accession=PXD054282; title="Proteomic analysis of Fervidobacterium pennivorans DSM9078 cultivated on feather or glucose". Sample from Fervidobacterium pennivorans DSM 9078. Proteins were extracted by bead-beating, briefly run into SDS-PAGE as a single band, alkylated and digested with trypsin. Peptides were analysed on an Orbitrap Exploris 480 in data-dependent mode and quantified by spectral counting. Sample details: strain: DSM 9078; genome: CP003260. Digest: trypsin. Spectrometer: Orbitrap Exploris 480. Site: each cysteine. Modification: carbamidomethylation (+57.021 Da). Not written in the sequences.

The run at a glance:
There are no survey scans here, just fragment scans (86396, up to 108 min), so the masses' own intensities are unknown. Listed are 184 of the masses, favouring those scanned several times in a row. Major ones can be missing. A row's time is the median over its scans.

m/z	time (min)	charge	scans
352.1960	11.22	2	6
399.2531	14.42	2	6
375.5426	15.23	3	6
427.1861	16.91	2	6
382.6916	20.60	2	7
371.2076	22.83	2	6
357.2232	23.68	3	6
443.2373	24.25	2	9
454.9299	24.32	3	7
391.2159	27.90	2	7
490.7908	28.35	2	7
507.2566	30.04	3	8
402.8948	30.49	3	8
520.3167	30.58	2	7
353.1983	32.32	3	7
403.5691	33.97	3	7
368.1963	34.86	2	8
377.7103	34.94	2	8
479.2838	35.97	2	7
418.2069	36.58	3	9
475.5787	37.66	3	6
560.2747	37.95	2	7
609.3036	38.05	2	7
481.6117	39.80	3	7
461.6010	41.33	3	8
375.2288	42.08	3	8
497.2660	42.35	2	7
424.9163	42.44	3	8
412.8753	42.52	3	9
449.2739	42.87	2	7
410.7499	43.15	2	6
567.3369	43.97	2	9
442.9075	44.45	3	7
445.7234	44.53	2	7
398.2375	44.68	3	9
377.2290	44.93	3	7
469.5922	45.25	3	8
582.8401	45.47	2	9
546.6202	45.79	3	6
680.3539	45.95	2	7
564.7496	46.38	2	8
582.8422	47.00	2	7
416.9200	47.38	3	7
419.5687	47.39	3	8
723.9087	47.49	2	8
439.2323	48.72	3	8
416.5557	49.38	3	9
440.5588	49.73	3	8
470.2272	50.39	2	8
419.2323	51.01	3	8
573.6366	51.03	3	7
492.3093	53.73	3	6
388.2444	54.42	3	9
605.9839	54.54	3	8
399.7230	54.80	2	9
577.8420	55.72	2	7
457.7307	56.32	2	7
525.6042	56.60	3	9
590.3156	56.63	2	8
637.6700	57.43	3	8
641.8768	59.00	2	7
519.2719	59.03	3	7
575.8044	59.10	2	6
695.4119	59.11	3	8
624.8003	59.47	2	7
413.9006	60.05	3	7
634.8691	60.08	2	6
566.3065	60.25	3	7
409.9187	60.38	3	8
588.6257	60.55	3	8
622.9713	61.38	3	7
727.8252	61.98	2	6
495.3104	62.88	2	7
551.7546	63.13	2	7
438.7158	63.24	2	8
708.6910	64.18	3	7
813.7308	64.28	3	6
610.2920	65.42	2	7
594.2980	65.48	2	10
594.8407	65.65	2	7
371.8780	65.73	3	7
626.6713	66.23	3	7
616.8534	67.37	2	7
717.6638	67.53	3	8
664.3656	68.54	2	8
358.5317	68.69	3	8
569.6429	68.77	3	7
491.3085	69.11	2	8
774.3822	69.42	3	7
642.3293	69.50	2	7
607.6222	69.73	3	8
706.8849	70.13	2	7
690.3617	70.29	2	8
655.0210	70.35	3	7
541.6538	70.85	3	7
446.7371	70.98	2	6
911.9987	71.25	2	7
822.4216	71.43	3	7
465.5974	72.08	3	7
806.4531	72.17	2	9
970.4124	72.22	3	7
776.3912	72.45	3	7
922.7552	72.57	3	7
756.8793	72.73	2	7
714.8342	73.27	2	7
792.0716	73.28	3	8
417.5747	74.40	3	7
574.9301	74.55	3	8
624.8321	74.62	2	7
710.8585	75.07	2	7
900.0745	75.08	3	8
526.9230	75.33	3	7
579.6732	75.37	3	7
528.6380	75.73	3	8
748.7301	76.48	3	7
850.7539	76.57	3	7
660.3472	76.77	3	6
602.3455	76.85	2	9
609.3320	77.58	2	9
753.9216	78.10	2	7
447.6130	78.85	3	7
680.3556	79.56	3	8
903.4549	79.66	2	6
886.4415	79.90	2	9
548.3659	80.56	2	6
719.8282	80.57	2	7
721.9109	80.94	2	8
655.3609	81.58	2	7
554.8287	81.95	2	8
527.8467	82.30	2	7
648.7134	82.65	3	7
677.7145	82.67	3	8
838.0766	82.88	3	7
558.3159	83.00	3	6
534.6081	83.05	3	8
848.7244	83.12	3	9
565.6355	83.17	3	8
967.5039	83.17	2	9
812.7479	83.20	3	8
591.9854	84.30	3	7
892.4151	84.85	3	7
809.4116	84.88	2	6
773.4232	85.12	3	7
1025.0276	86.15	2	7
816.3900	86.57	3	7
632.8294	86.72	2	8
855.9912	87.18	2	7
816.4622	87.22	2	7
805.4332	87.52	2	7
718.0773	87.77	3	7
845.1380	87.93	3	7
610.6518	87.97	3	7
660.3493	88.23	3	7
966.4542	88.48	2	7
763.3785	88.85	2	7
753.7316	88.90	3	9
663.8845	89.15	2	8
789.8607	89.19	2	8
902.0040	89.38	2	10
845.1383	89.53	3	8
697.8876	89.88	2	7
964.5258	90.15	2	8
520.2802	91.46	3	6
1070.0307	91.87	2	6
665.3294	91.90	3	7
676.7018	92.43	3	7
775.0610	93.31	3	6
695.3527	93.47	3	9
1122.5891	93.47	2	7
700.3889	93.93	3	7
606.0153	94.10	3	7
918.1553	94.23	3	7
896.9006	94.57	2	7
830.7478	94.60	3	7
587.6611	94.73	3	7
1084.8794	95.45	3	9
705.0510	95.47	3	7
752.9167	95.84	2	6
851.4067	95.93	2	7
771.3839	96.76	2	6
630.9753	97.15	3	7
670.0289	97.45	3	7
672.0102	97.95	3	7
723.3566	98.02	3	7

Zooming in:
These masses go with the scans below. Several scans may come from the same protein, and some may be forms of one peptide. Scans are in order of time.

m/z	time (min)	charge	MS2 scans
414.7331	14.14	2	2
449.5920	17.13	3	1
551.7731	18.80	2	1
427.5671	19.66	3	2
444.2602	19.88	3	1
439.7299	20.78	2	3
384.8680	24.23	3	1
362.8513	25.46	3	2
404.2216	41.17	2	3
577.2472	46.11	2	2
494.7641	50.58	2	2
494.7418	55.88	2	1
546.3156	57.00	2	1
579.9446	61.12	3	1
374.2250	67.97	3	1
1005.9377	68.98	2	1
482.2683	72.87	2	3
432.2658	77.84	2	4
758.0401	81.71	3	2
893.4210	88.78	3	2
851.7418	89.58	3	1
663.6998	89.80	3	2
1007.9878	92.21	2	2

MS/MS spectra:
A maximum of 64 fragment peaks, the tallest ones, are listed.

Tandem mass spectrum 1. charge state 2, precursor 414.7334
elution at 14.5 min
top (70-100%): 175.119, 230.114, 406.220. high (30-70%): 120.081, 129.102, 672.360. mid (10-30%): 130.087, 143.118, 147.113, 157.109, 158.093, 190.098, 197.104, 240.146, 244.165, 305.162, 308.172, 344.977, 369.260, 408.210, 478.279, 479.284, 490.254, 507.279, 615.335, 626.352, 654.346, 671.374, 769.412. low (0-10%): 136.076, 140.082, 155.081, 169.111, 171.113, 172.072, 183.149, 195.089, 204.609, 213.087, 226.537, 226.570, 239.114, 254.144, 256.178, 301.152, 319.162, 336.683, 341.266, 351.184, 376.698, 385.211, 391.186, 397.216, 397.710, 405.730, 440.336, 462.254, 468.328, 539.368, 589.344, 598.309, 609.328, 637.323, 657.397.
Peaks accounted for: 175.119 is y1 | 478.279 is y4 | 615.335 is y5 | 308.172 is y5^2 | 672.360 is y6 | 336.683 is y6^2 | 408.210 is b4 | 204.609 is b4^2 | 507.279 is b5 | 254.144 is b5^2 | 654.346 is b6 | 157.109 is y1-H2O | 158.093 is y1-NH3 | 305.162 is y2-NH3 | 598.309 is y5-NH3 | 197.104 is b2-NH3 | 391.186 is b4-NH3 | 490.254 is b5-NH3 | 637.323 is b6-NH3 | 319.162 is b6-NH3^2 | 479.284 is a5 | 626.352 is a6 | 405.730 is precursor-H2O^2 | 406.220 is precursor-NH3^2 | 195.089 is GH internal | 120.081 is Imm-F
Candidates:
#1 RGHGVFR (confidence 99%)
Protein: Fe-S oxidoreductase (Ferpe_0414, H9UAL1)

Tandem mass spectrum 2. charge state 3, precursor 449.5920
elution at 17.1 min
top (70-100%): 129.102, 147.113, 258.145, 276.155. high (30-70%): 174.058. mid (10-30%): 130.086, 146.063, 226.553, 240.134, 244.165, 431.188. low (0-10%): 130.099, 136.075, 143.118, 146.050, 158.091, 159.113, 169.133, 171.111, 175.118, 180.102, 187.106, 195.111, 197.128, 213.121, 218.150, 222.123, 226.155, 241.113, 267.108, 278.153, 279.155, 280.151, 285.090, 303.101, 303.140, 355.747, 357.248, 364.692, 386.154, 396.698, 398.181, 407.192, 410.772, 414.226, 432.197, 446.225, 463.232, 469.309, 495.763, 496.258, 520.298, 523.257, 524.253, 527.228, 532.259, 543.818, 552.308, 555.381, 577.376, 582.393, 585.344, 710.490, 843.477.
Peaks accounted for: 147.113 is y1 | 244.165 is y2 | 357.248 is y3 | 555.381 is y5 | 410.772 is y7^2 | 543.818 is y9^2 | 398.181 is b3 | 527.228 is b4 | 396.698 is b6^2 | 446.225 is b7^2 | 495.763 is b8^2 | 552.308 is b9^2 | 129.102 is y1-H2O | 130.086 is y1-NH3 | 226.155 is y2-H2O | 197.128 is b2-CH4SO | 463.232 is b4-CH4SO | 532.259 is HEHK internal
Candidates:
#1 LM(+15.99)HEHKVVLPK (confidence 99%)
Protein: Fe-S oxidoreductase (Ferpe_0414, H9UAL1)

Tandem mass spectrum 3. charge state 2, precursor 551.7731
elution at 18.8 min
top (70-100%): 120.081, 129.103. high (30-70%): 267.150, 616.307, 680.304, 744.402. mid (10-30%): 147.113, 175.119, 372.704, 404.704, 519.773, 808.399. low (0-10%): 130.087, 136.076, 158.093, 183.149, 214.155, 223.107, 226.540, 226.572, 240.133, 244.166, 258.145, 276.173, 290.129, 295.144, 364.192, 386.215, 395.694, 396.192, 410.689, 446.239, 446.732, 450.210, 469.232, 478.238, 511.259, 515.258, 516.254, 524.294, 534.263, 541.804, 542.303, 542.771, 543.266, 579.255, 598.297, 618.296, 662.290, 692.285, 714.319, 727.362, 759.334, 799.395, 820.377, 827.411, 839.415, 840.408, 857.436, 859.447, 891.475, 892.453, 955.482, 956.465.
Peaks accounted for: 175.119 is y1 | 450.210 is y3 | 579.255 is y4 | 290.129 is y4^2 | 680.304 is y5 | 808.399 is y6 | 404.704 is y6^2 | 478.238 is y7^2 | 295.144 is b2 | 158.093 is y1-NH3 | 386.215 is y3-CH4SO | 515.258 is y4-CH4SO | 616.307 is y5-CH4SO | 662.290 is y5-H2O | 744.402 is y6-CH4SO | 372.704 is y6-CH4SO^2 | 395.694 is y6-H2O^2 | 396.192 is y6-NH3^2 | 891.475 is y7-CH4SO | 446.239 is y7-CH4SO^2 | 469.232 is y7-H2O^2 | 267.150 is a2 | 519.773 is precursor-CH4SO^2 | 542.771 is precursor-H2O^2 | 276.173 is FK internal | 120.081 is Imm-F
Candidates:
#1 FFKTEQM(+15.99)R (confidence 99%)
Protein: Fe-S oxidoreductase (Ferpe_0414, H9UAL1)

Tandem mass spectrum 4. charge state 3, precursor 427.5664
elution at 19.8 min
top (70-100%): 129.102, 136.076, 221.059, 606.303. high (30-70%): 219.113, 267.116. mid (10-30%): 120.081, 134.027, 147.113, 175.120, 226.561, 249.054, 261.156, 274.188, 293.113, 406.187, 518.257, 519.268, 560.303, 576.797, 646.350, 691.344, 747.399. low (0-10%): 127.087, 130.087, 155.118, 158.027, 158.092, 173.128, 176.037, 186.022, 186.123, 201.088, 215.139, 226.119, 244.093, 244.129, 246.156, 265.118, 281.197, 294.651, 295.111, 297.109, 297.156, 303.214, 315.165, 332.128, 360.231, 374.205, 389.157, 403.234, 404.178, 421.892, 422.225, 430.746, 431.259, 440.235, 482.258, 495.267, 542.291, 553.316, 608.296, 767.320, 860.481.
Peaks accounted for: 175.120 is y1 | 274.188 is y2 | 403.234 is y3 | 518.257 is y4 | 646.350 is y5 | 747.399 is y6 | 374.205 is y6^2 | 860.481 is y7 | 430.746 is y7^2 | 495.267 is y8^2 | 576.797 is y9^2 | 158.092 is y1-NH3 | 315.165 is y5-NH3^2 | 422.225 is y7-NH3^2 | 404.178 is b3-NH3 | 421.892 is precursor-NH3^3 | 136.076 is Imm-Y
Candidates:
#1 KYELTKDEVR (confidence 99%)
Protein: Fe-S oxidoreductase (Ferpe_0414, H9UAL1)

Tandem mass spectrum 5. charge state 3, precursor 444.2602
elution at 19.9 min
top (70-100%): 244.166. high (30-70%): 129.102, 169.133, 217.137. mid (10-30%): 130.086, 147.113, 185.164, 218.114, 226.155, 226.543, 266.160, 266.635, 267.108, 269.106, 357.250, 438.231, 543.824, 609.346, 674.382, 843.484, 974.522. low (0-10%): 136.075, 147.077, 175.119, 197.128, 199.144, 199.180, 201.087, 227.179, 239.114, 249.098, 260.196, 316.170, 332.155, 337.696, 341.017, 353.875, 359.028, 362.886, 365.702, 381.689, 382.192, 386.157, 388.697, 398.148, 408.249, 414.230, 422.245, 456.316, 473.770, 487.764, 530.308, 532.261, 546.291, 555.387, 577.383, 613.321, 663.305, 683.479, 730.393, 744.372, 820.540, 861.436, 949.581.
Relative to scan 2, the neutral mass is about 16.00 Da lighter. The peaks in common include scan 2's y1, y2, y3, y5 and y9^2. Shifted by that mass, divided by the ion's charge: scan 2's b3 to 382.192, b6^2 to 388.697, b7^2 to 438.231, b8^2 to 487.764.
Peaks accounted for: 147.113 is y1 | 244.166 is y2 | 357.250 is y3 | 456.316 is y4 | 555.387 is y5 | 683.479 is y6 | 820.540 is y7 | 949.581 is y8 | 543.824 is y9^2 | 362.886 is y9^3 | 609.346 is y10^2 | 382.192 is b3 | 388.697 is b6^2 | 438.231 is b7^2 | 974.522 is b8 | 487.764 is b8^2 | 129.102 is y1-H2O | 130.086 is y1-NH3 | 226.155 is y2-H2O | 217.137 is a2 | 199.144 is VV internal | 239.114 is HE-CO internal | 249.098 is HE-H2O internal | 266.160 is HK internal | 267.108 is HE internal | 269.106 is MH internal | 398.148 is MHE internal | 532.261 is HEHK internal
Candidates:
#1 LMHEHKVVLPK (confidence 99%)
Protein: Fe-S oxidoreductase (Ferpe_0414, H9UAL1)

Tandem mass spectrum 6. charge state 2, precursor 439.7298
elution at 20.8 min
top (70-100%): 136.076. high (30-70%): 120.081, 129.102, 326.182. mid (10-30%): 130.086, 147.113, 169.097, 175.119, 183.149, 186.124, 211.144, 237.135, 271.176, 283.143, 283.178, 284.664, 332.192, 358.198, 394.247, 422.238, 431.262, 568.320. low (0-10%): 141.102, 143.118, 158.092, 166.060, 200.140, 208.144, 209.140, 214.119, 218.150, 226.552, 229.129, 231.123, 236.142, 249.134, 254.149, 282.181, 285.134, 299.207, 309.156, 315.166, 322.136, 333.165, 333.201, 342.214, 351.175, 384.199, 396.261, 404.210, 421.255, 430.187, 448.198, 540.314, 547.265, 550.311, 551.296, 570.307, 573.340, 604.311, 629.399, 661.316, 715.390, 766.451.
Peaks accounted for: 147.113 is y1 | 218.150 is y2 | 332.192 is y3 | 431.262 is y4 | 568.320 is y5 | 284.664 is y5^2 | 715.390 is y6 | 358.198 is y6^2 | 448.198 is b3 | 547.265 is b4 | 129.102 is y1-H2O | 130.086 is y1-NH3 | 200.140 is y2-H2O | 315.166 is y3-NH3 | 551.296 is y5-NH3 | 430.187 is b3-H2O | 283.143 is a2 | 186.124 is VN-CO internal | 209.140 is HV-CO internal | 214.119 is VN internal | 237.135 is HV internal | 285.134 is FH internal | 351.175 is HVN internal | 120.081 is Imm-F | 136.076 is Imm-Y
Candidates:
#1 YFHVNAK (confidence 99%)
Protein: Fe-S oxidoreductase (Ferpe_0414, H9UAL1)

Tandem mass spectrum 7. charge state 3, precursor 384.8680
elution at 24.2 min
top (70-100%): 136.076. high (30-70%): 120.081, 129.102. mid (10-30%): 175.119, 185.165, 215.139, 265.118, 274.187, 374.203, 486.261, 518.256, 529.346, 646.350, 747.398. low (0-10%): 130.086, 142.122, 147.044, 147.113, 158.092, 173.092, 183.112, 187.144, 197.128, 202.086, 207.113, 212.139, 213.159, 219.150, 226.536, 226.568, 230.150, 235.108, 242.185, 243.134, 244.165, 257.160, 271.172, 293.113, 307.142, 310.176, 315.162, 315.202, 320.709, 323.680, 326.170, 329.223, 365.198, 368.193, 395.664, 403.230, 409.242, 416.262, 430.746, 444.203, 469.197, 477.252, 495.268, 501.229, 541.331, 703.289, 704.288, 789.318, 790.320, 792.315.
Relative to scan 4, the neutral mass is about 128.10 Da lighter. Shared peaks include scan 4's y2, y3, y4, y5, y6, y6^2, y7^2 and y8^2.
Peaks accounted for: 175.119 is y1 | 274.187 is y2 | 403.230 is y3 | 518.256 is y4 | 646.350 is y5 | 323.680 is y5^2 | 747.398 is y6 | 374.203 is y6^2 | 430.746 is y7^2 | 495.268 is y8^2 | 293.113 is b2 | 158.092 is y1-NH3 | 257.160 is y2-NH3 | 501.229 is y4-NH3 | 315.162 is y5-NH3^2 | 365.198 is y6-H2O^2 | 486.261 is y8-H2O^2 | 265.118 is a2 | 187.144 is LT-CO internal | 197.128 is LT-H2O internal | 212.139 is TK-H2O internal | 215.139 is LT internal | 230.150 is TK internal | 243.134 is EL internal | 136.076 is Imm-Y
Candidates:
#1 YELTKDEVR (confidence 99%)
Protein: Fe-S oxidoreductase (Ferpe_0414, H9UAL1)

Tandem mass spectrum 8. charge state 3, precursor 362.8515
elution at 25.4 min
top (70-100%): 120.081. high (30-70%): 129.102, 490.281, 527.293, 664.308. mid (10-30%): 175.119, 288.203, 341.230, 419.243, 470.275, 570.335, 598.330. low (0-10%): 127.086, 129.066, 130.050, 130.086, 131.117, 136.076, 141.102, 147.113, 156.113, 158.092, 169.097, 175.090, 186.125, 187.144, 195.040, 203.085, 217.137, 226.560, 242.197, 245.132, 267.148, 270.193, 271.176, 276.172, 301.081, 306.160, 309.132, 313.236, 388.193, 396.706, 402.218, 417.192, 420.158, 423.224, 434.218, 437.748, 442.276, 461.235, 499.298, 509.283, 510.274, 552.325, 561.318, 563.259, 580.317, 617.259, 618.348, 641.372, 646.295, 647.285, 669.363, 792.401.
Compared with scan 3, the neutral mass is about 16.00 Da lighter. Shared peaks include that scan's y1. Shifted by that mass, divided by the ion's charge: scan 3's y3 to 434.218, y4 to 563.259, y5 to 664.308, y6 to 792.401, y6^2 to 396.706.
Peaks accounted for: 175.119 is y1 | 306.160 is y2 | 434.218 is y3 | 563.259 is y4 | 664.308 is y5 | 792.401 is y6 | 396.706 is y6^2 | 158.092 is y1-NH3 | 417.192 is y3-NH3 | 646.295 is y5-H2O | 647.285 is y5-NH3 | 388.193 is y6-NH3^2 | 461.235 is y7-H2O^2 | 267.148 is a2 | 120.081 is Imm-F
Candidates:
#1 FFKTEQMR (confidence 99%)
Protein: Fe-S oxidoreductase (Ferpe_0414, H9UAL1)

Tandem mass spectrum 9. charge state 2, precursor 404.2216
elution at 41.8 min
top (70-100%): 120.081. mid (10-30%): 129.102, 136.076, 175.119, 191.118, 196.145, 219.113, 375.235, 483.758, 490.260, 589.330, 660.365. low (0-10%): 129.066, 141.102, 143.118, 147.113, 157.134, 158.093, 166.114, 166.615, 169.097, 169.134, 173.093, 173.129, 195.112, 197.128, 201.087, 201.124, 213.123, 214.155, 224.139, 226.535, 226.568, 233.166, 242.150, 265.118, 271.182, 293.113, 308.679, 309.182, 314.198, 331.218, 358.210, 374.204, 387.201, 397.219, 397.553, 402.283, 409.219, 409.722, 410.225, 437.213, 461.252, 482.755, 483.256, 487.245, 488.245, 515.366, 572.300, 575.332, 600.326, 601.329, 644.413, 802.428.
Peaks accounted for: 175.119 is y1 | 375.235 is y3 | 490.260 is y4 | 589.330 is y5 | 660.365 is y6 | 219.113 is b2 | 158.093 is y1-NH3 | 358.210 is y3-NH3 | 572.300 is y5-NH3 | 191.118 is a2 | 173.129 is SI-CO internal | 201.124 is SI internal | 120.081 is Imm-F
Candidates:
#1 FAVDSIR (confidence 98%)
Protein: Fe-S oxidoreductase (Ferpe_0414, H9UAL1)

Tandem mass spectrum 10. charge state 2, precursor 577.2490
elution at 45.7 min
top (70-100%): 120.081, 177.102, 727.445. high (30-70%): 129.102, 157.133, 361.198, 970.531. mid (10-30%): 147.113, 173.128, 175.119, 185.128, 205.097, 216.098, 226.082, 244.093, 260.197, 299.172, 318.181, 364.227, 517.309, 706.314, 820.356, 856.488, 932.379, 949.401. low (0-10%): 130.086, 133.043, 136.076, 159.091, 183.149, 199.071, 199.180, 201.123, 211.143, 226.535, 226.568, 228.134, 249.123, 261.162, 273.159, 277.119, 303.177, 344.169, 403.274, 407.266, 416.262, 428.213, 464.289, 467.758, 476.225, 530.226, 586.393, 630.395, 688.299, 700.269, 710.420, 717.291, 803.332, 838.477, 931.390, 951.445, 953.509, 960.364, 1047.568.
Peaks accounted for: 175.119 is y1 | 361.198 is y2 | 476.225 is y3 | 706.314 is y5 | 820.356 is y6 | 949.401 is y7 | 205.097 is b2 | 344.169 is y2-NH3 | 688.299 is y5-H2O | 803.332 is y6-NH3 | 931.390 is y7-H2O | 932.379 is y7-NH3 | 177.102 is a2 | 216.098 is EN-CO internal | 226.082 is EN-H2O internal | 244.093 is EN internal | 249.123 is FE-CO internal | 277.119 is FE internal | 120.081 is Imm-F | 159.091 is Imm-W
Candidates:
#1 GFENETDWR (confidence 99%)
Protein: Fe-S oxidoreductase (Ferpe_0414, H9UAL1)

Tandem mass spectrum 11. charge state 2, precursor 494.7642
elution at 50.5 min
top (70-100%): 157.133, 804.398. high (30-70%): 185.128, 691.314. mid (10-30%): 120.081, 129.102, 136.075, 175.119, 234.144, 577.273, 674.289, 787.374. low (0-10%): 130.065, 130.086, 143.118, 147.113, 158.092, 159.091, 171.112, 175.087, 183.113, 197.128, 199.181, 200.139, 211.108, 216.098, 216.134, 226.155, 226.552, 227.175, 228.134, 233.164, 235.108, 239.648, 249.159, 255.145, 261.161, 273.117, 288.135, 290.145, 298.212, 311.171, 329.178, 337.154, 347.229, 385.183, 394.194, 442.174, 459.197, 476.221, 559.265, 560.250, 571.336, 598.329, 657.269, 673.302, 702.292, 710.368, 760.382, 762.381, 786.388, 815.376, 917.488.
Peaks accounted for: 175.119 is y1 | 290.145 is y2 | 476.221 is y3 | 577.273 is y4 | 691.314 is y5 | 804.398 is y6 | 917.488 is y7 | 185.128 is b2 | 298.212 is b3 | 158.092 is y1-NH3 | 273.117 is y2-NH3 | 459.197 is y3-NH3 | 559.265 is y4-H2O | 560.250 is y4-NH3 | 673.302 is y5-H2O | 674.289 is y5-NH3 | 337.154 is y5-H2O^2 | 786.388 is y6-H2O | 787.374 is y6-NH3 | 157.133 is a2 | 199.181 is IL-CO internal | 200.139 is LN-CO internal | 216.098 is NT internal | 227.175 is IL internal | 228.134 is LN internal | 288.135 is TW internal | 311.171 is LNT-H2O internal | 329.178 is LNT internal | 159.091 is Imm-W
Candidates:
#1 AILNTWDR (confidence 99%)
Protein: Fe-S oxidoreductase (Ferpe_0414, H9UAL1)

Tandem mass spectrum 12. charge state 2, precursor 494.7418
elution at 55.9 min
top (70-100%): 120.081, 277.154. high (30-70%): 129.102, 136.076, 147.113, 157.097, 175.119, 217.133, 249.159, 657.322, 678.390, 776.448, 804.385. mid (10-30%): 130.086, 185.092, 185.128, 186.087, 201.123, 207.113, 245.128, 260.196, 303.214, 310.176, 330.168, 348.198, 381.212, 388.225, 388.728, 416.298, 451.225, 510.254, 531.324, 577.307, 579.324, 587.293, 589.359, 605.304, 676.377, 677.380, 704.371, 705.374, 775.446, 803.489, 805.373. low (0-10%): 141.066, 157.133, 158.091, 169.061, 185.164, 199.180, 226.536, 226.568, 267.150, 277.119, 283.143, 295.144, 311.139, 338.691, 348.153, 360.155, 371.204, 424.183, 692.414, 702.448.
Peaks accounted for: 147.113 is y1 | 310.176 is y2 | 381.212 is y3 | 510.254 is y4 | 657.322 is y5 | 804.385 is y6 | 451.225 is y7^2 | 185.092 is b2 | 129.102 is y1-H2O | 130.086 is y1-NH3 | 157.097 is a2 | 348.153 is FEA internal | 424.183 is FFE internal | 120.081 is Imm-F | 136.076 is Imm-Y
Candidates:
#1 SPFFEAYK (confidence 99%)
Protein: Fe-S oxidoreductase (Ferpe_0414, H9UAL1)
Looks chimeric with: VDRFSVPFDLKR, 3+, precursor 493.61. Ions: 175.119 is y1 | 303.214 is y2 | 371.204 is b3 | 416.298 is y3 | 531.324 is y4 | 605.304 is b5 | 678.390 is y5 | 704.371 is b6 | 775.446 is y6

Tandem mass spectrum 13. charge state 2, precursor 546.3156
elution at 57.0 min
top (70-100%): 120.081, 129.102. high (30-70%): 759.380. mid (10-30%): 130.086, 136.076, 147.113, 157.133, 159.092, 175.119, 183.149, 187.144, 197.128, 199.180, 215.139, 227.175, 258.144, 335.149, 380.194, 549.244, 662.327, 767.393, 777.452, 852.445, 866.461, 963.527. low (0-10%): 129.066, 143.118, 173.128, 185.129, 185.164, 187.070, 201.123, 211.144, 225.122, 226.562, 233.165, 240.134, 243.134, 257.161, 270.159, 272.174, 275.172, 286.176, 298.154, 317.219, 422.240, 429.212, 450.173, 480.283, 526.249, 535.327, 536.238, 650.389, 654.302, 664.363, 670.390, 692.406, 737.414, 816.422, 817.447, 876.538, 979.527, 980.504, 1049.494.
Peaks accounted for: 147.113 is y1 | 275.172 is y2 | 422.240 is y3 | 535.327 is y4 | 664.363 is y5 | 777.452 is y6 | 963.527 is y7 | 670.390 is b5 | 817.447 is b6 | 129.102 is y1-H2O | 130.086 is y1-NH3 | 257.161 is y2-H2O | 258.144 is y2-NH3 | 298.154 is b2-NH3 | 429.212 is WIE internal | 120.081 is Imm-F | 159.092 is Imm-W
Candidates:
#1 KWIEIFQK (confidence 99%)
Protein: Fe-S oxidoreductase (Ferpe_0414, H9UAL1)

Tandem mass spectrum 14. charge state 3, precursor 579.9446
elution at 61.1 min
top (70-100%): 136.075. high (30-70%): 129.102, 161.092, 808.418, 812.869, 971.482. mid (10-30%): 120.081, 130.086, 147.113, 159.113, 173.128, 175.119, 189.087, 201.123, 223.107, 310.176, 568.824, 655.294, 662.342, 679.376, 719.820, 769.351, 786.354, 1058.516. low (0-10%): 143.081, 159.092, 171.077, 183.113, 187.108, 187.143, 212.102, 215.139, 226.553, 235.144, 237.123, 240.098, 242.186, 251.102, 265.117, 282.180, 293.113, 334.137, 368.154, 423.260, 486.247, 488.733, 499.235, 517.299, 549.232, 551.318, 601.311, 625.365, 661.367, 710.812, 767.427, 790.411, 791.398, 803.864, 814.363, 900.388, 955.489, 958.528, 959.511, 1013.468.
Peaks accounted for: 175.119 is y1 | 517.299 is y3 | 488.733 is y7^2 | 655.294 is y10^2 | 719.820 is y11^2 | 769.351 is y12^2 | 812.869 is y13^2 | 201.123 is b2 | 710.812 is y11-H2O^2 | 803.864 is y13-H2O^2 | 183.113 is b2-H2O | 282.180 is b3-H2O | 173.128 is a2 | 334.137 is EGF internal | 120.081 is Imm-F | 159.092 is Imm-W
Candidates:
#1 ISVEGFENETDWRR (confidence 99%)
Protein: Fe-S oxidoreductase (Ferpe_0414, H9UAL1)

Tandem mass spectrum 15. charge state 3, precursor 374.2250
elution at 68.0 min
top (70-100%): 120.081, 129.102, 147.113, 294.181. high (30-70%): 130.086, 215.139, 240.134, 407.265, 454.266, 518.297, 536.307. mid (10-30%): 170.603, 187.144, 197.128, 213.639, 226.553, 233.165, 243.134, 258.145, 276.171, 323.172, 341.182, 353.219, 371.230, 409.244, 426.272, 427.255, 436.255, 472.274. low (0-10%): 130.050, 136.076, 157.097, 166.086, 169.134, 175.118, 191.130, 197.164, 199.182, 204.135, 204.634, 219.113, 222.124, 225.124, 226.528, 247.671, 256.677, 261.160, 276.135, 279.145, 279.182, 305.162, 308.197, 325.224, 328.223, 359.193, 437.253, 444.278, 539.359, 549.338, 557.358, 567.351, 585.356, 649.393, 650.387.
Peaks accounted for: 147.113 is y1 | 294.181 is y2 | 407.265 is y3 | 204.135 is y3^2 | 536.307 is y4 | 649.393 is y5 | 258.145 is b2 | 359.193 is b3 | 472.274 is b4 | 585.356 is b5 | 129.102 is y1-H2O | 130.086 is y1-NH3 | 276.171 is y2-H2O | 518.297 is y4-H2O | 240.134 is b2-H2O | 341.182 is b3-H2O | 454.266 is b4-H2O | 567.351 is b5-H2O | 444.278 is a4 | 187.144 is TL-CO internal | 197.128 is TL-H2O internal | 215.139 is TL internal | 225.124 is LE-H2O internal | 233.165 is IF-CO internal | 243.134 is LE internal | 261.160 is IF internal | 328.223 is TLL internal | 120.081 is Imm-F
Candidates:
#1 EKTLLEIFK (confidence 99%)
Protein: Fe-S oxidoreductase (Ferpe_0414, H9UAL1)

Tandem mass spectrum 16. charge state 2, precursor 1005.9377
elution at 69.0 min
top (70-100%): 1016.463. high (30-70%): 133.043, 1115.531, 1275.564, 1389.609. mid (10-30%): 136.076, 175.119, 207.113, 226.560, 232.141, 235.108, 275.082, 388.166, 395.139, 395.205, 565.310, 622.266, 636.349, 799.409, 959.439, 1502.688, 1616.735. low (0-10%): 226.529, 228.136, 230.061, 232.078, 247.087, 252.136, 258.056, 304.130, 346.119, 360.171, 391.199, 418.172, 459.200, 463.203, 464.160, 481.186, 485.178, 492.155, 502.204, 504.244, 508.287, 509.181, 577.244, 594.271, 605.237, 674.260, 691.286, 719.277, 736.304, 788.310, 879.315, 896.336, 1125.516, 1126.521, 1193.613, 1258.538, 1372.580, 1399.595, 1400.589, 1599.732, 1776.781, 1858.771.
Peaks accounted for: 175.119 is y1 | 232.141 is y2 | 395.205 is y3 | 508.287 is y4 | 565.310 is y5 | 636.349 is y6 | 799.409 is y7 | 959.439 is y8 | 1016.463 is y9 | 1115.531 is y10 | 1275.564 is y11 | 1389.609 is y12 | 1502.688 is y13 | 1616.735 is y14 | 235.108 is b2 | 395.139 is b3 | 509.181 is b4 | 622.266 is b5 | 736.304 is b6 | 896.336 is b7 | 1258.538 is y11-NH3 | 1372.580 is y12-NH3 | 492.155 is b4-NH3 | 605.237 is b5-NH3 | 719.277 is b6-NH3 | 879.315 is b7-NH3 | 207.113 is a2 | 481.186 is a4 | 594.271 is a5 | 228.136 is NL internal | 247.087 is CN-CO internal | 275.082 is CN internal | 346.119 is ACN internal | 388.166 is CNL internal | 391.199 is GLYG internal | 459.200 is ACNL internal | 133.043 is Imm-C(cam) | 136.076 is Imm-Y
Candidates:
#1 YACNLNCVGCYAGLYGR (confidence 99%)
Protein: Fe-S oxidoreductase (Ferpe_0414, H9UAL1)

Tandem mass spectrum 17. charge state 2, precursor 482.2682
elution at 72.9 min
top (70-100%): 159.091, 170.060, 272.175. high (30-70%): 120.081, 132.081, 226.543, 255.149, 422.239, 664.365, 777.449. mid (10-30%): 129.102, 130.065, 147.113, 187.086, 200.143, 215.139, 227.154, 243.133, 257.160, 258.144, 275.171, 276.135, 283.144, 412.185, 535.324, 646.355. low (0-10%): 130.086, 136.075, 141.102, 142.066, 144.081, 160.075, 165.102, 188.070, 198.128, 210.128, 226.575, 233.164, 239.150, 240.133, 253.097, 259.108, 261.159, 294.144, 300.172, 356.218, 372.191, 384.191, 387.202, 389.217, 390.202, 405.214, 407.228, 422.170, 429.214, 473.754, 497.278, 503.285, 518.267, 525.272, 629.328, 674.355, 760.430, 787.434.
Relative to scan 13, the neutral mass is about 128.09 Da lighter. The peaks in common include that scan's y1, y2, y3, y4, y5 and y6.
Peaks accounted for: 147.113 is y1 | 275.171 is y2 | 422.239 is y3 | 535.324 is y4 | 664.365 is y5 | 777.449 is y6 | 300.172 is b2 | 429.214 is b3 | 129.102 is y1-H2O | 130.086 is y1-NH3 | 257.160 is y2-H2O | 258.144 is y2-NH3 | 405.214 is y3-NH3 | 646.355 is y5-H2O | 760.430 is y6-NH3 | 272.175 is a2 | 473.754 is precursor-NH3^2 | 215.139 is IE-CO internal | 233.164 is IF-CO internal | 243.133 is IE internal | 261.159 is IF internal | 276.135 is FQ internal | 356.218 is IEI internal | 372.191 is EIF-H2O internal | 389.217 is IFQ internal | 390.202 is EIF internal | 503.285 is IEIF internal | 120.081 is Imm-F | 159.091 is Imm-W
Candidates:
#1 WIEIFQK (confidence 99%)
Protein: Fe-S oxidoreductase (Ferpe_0414, H9UAL1)

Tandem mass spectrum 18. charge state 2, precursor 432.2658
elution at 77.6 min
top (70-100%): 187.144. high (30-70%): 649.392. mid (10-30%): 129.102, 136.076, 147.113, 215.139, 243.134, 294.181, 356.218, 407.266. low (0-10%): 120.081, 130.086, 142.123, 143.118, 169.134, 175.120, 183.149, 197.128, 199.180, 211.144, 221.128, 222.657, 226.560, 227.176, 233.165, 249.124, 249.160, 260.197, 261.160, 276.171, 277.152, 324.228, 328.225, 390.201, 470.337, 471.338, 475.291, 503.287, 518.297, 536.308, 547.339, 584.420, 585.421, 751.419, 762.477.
Against scan 15, this peptide measures about 257.14 Da lighter. The peaks in common include that scan's y1, y2, y3, y4 and y5. Shifted by that mass: scan 15's b4 to 215.139 (b2 here), b5 to 328.225 (b3 here).
Peaks accounted for: 147.113 is y1 | 294.181 is y2 | 407.266 is y3 | 536.308 is y4 | 649.392 is y5 | 762.477 is y6 | 215.139 is b2 | 328.225 is b3 | 129.102 is y1-H2O | 130.086 is y1-NH3 | 276.171 is y2-H2O | 277.152 is y2-NH3 | 518.297 is y4-H2O | 197.128 is b2-H2O | 187.144 is a2 | 199.180 is LL-CO internal | 227.176 is LL internal | 233.165 is IF-CO internal | 243.134 is LE internal | 261.160 is IF internal | 356.218 is LLE internal | 390.201 is EIF internal | 503.287 is LEIF internal | 120.081 is Imm-F
Candidates:
#1 TLLEIFK (confidence 99%)
Protein: Fe-S oxidoreductase (Ferpe_0414, H9UAL1)

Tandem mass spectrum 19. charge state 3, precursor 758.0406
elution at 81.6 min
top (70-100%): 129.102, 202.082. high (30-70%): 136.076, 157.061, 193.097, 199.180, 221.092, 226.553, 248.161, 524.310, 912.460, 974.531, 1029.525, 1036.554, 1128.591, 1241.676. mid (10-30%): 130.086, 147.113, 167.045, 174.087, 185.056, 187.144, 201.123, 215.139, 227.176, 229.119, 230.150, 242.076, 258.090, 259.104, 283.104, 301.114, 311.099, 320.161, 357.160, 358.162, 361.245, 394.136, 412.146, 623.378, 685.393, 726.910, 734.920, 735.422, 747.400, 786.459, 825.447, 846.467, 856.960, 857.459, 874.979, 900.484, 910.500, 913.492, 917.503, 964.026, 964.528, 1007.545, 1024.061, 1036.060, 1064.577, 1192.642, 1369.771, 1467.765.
Peaks accounted for: 147.113 is y1 | 747.400 is y6 | 846.467 is y7 | 917.503 is y8 | 1064.577 is y9 | 1192.642 is y10 | 1467.765 is y12 | 912.460 is y15^2 | 221.092 is b2 | 320.161 is b3 | 129.102 is y1-H2O | 130.086 is y1-NH3 | 900.484 is y8-NH3 | 193.097 is a2 | 136.076 is Imm-Y
Candidates:
#1 GYVEPCVFQQFAVDSIREK (confidence 99%)
Protein: Fe-S oxidoreductase (Ferpe_0414, H9UAL1)
Looks chimeric with: SNGSTLEDVKIVENYVYITK, 3+, precursor 758.06. Ions: 202.082 is b2 | 248.161 is y2 | 259.104 is b3 | 361.245 is y3 | 524.310 is y4 | 623.378 is y5 | 1029.525 is y8 | 1128.591 is y9 | 1241.676 is y10 | 1369.771 is y11

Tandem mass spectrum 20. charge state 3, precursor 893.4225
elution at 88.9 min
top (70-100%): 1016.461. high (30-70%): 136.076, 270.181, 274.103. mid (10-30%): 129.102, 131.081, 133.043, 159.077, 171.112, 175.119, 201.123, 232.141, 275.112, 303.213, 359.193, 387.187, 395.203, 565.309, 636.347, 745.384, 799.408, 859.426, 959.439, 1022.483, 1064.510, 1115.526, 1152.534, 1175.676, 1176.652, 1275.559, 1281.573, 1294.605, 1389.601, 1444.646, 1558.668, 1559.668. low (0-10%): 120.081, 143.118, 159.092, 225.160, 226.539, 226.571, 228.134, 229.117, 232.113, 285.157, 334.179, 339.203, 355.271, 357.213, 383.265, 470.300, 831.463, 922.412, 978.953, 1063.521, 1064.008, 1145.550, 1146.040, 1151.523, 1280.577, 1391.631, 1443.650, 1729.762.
Against scan 16, this peptide measures about 667.38 Da heavier. The peaks in common include scan 16's y5, y6, y7, y8, y9, y10, y11 and y12.
Peaks accounted for: 175.119 is y1 | 232.141 is y2 | 395.203 is y3 | 565.309 is y5 | 636.347 is y6 | 799.408 is y7 | 959.439 is y8 | 1016.461 is y9 | 1115.526 is y10 | 1275.559 is y11 | 1389.601 is y12 | 171.112 is b2 | 270.181 is b3 | 383.265 is b4 | 470.300 is b5 | 831.463 is b8 | 143.118 is a2 | 355.271 is a4 | 201.123 is IS internal | 228.134 is NL internal | 334.179 is GLY internal | 357.213 is GVIS internal | 133.043 is Imm-C(cam) | 136.076 is Imm-Y
Candidates:
#1 LGVISPTYACNLNCVGCYAGLYGR (confidence 99%)
Protein: Fe-S oxidoreductase (Ferpe_0414, H9UAL1)
Looks chimeric with: SADLYGILNGIDYEEYNPETDKR, 3+, precursor 892.42. Ions: 159.077 is b2 | 274.103 is b3 | 303.213 is y2 | 387.187 is b4 | 745.384 is y6 | 859.426 is y7 | 1022.483 is y8 | 1280.577 is y10 | 1558.668 is y12

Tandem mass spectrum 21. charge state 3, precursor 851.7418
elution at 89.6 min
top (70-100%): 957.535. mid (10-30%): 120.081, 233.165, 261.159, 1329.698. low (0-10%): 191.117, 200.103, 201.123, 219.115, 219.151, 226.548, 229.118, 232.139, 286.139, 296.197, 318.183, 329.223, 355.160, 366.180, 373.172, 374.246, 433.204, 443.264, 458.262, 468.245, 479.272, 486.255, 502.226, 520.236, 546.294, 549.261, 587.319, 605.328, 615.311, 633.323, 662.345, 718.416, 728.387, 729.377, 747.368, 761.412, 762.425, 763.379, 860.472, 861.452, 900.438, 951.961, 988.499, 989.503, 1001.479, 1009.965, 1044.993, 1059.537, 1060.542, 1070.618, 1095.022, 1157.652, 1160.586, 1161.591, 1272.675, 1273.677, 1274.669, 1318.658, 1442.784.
Peaks accounted for: 763.379 is y8 | 900.438 is y9 | 1001.479 is y10 | 1318.658 is y13 | 951.961 is y17^2 | 1044.993 is y19^2 | 219.115 is b2 | 366.180 is b3 | 201.123 is y2-NH3 | 191.117 is a2 | 120.081 is Imm-F
Candidates:
#1 FAFVADFWNHGFLTHGCLSAGAK (confidence 90%)
Protein: Fe-S oxidoreductase (Ferpe_0414, H9UAL1)
Looks chimeric with: IFIGDSIPVVITSEGR, 2+, precursor 851.97. Ions: 232.139 is y2 | 261.159 is b2 | 374.246 is b3 | 546.294 is b5 | 549.261 is y5 | 633.323 is b6 | 662.345 is y6 | 761.412 is y7 | 957.535 is y9 | 1070.618 is y10 | 1157.652 is y11 | 1272.675 is y12 | 1329.698 is y13 | 1442.784 is y14

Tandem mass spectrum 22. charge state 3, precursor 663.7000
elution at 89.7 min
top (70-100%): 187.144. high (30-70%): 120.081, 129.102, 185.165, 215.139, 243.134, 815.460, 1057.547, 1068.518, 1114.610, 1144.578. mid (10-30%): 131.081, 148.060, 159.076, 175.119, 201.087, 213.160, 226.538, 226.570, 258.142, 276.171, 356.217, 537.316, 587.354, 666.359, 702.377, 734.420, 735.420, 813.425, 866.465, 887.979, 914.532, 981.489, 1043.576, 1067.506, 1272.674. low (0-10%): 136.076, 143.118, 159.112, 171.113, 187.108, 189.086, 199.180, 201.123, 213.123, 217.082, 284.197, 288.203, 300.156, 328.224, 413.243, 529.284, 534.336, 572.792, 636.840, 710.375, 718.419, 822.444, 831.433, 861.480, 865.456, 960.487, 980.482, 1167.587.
Relative to scan 18, this peptide measures about 1125.56 Da heavier. Shared peaks include that scan's b2 and b3. Shifted by that mass: scan 18's y1 to 1272.674 (y10 here).
Peaks accounted for: 175.119 is y1 | 537.316 is y4 | 666.359 is y5 | 813.425 is y6 | 960.487 is y7 | 1057.547 is y8 | 1144.578 is y9 | 572.792 is y9^2 | 1272.674 is y10 | 636.840 is y10^2 | 710.375 is y11^2 | 831.433 is y13^2 | 887.979 is y14^2 | 215.139 is b2 | 328.224 is b3 | 914.532 is b8-H2O | 187.144 is a2 | 356.217 is LLE internal | 120.081 is Imm-F | 136.076 is Imm-Y
Candidates:
#1 TLLEIFKSPFFEAYKR (confidence 99%)
Protein: Fe-S oxidoreductase (Ferpe_0414, H9UAL1)
Looks chimeric with: LVAEVIDELGIR, 2+, precursor 663.88. Ions: 213.160 is b2 | 284.197 is b3 | 288.203 is y2 | 413.243 is b4 | 587.354 is y5 | 702.377 is y6 | 815.460 is y7 | 1043.576 is y9 | 1114.610 is y10

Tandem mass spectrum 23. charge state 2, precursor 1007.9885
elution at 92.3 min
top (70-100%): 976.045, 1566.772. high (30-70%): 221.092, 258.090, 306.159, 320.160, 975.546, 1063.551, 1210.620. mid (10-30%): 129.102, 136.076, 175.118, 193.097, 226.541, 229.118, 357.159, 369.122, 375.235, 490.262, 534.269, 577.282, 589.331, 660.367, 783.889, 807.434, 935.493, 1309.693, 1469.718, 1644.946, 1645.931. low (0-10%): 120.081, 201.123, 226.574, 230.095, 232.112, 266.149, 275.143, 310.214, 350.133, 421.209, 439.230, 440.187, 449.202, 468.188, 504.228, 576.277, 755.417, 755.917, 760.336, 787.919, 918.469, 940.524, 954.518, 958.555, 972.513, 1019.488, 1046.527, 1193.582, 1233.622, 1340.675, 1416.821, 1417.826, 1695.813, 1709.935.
Against scan 19, this peptide measures about 257.14 Da lighter. The peaks in common include scan 19's b2 and b3. Shifted by that mass: scan 19's y6 to 490.262 (y4 here), y7 to 589.331 (y5 here), y8 to 660.367 (y6 here), y9 to 807.434 (y7 here), y10 to 935.493 (y8 here).
Peaks accounted for: 175.118 is y1 | 375.235 is y3 | 490.262 is y4 | 589.331 is y5 | 660.367 is y6 | 807.434 is y7 | 935.493 is y8 | 1063.551 is y9 | 1210.620 is y10 | 1309.693 is y11 | 1469.718 is y12 | 1566.772 is y13 | 783.889 is y13^2 | 1695.813 is y14 | 221.092 is b2 | 320.160 is b3 | 449.202 is b4 | 918.469 is y8-NH3 | 1046.527 is y9-NH3 | 193.097 is a2 | 421.209 is a4 | 201.123 is SI internal | 229.118 is VE internal | 230.095 is PC-CO internal | 258.090 is PC internal | 357.159 is PCV internal | 504.228 is PCVF internal | 120.081 is Imm-F | 136.076 is Imm-Y
Candidates:
#1 GYVEPCVFQQFAVDSIR (confidence 99%)
Protein: Fe-S oxidoreductase (Ferpe_0414, H9UAL1)

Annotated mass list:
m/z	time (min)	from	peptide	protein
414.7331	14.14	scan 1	RGHGVFR	Fe-S oxidoreductase (H9UAL1)
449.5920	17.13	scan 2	LM(+15.99)HEHKVVLPK	Fe-S oxidoreductase (H9UAL1)
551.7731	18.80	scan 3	FFKTEQM(+15.99)R	Fe-S oxidoreductase (H9UAL1)
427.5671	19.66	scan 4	KYELTKDEVR	Fe-S oxidoreductase (H9UAL1)
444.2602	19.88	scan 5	LMHEHKVVLPK	Fe-S oxidoreductase (H9UAL1)
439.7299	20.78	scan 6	YFHVNAK	Fe-S oxidoreductase (H9UAL1)
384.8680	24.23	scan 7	YELTKDEVR	Fe-S oxidoreductase (H9UAL1)
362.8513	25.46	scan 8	FFKTEQMR	Fe-S oxidoreductase (H9UAL1)
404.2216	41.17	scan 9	FAVDSIR	Fe-S oxidoreductase (H9UAL1)
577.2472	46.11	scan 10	GFENETDWR	Fe-S oxidoreductase (H9UAL1)
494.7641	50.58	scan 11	AILNTWDR	Fe-S oxidoreductase (H9UAL1)
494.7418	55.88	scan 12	SPFFEAYK	Fe-S oxidoreductase (H9UAL1)
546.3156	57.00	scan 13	KWIEIFQK	Fe-S oxidoreductase (H9UAL1)
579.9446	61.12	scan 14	ISVEGFENETDWRR	Fe-S oxidoreductase (H9UAL1)
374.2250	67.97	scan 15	EKTLLEIFK	Fe-S oxidoreductase (H9UAL1)
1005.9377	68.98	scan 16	YACNLNCVGCYAGLYGR	Fe-S oxidoreductase (H9UAL1)
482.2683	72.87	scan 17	WIEIFQK	Fe-S oxidoreductase (H9UAL1)
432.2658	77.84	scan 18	TLLEIFK	Fe-S oxidoreductase (H9UAL1)
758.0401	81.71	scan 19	GYVEPCVFQQFAVDSIREK	Fe-S oxidoreductase (H9UAL1)
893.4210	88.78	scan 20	LGVISPTYACNLNCVGCYAGLYGR	Fe-S oxidoreductase (H9UAL1)
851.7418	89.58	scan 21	FAFVADFWNHGFLTHGCLSAGAK	Fe-S oxidoreductase (H9UAL1)
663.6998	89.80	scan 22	TLLEIFKSPFFEAYKR	Fe-S oxidoreductase (H9UAL1)
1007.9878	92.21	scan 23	GYVEPCVFQQFAVDSIR	Fe-S oxidoreductase (H9UAL1)

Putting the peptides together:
- Scans 1, 2, 3, 4, 5, 6, 7, 8, 9, 10, 11, 12, 13, 14, 15, 16, 17, 18, 19, 20, 21, 22 and 23: 21 peptides of Fe-S oxidoreductase (Ferpe_0414, H9UAL1). These scans cover residues 65-72, 100-144, 210-237, 303-310 and 315-379 of its 482 residues.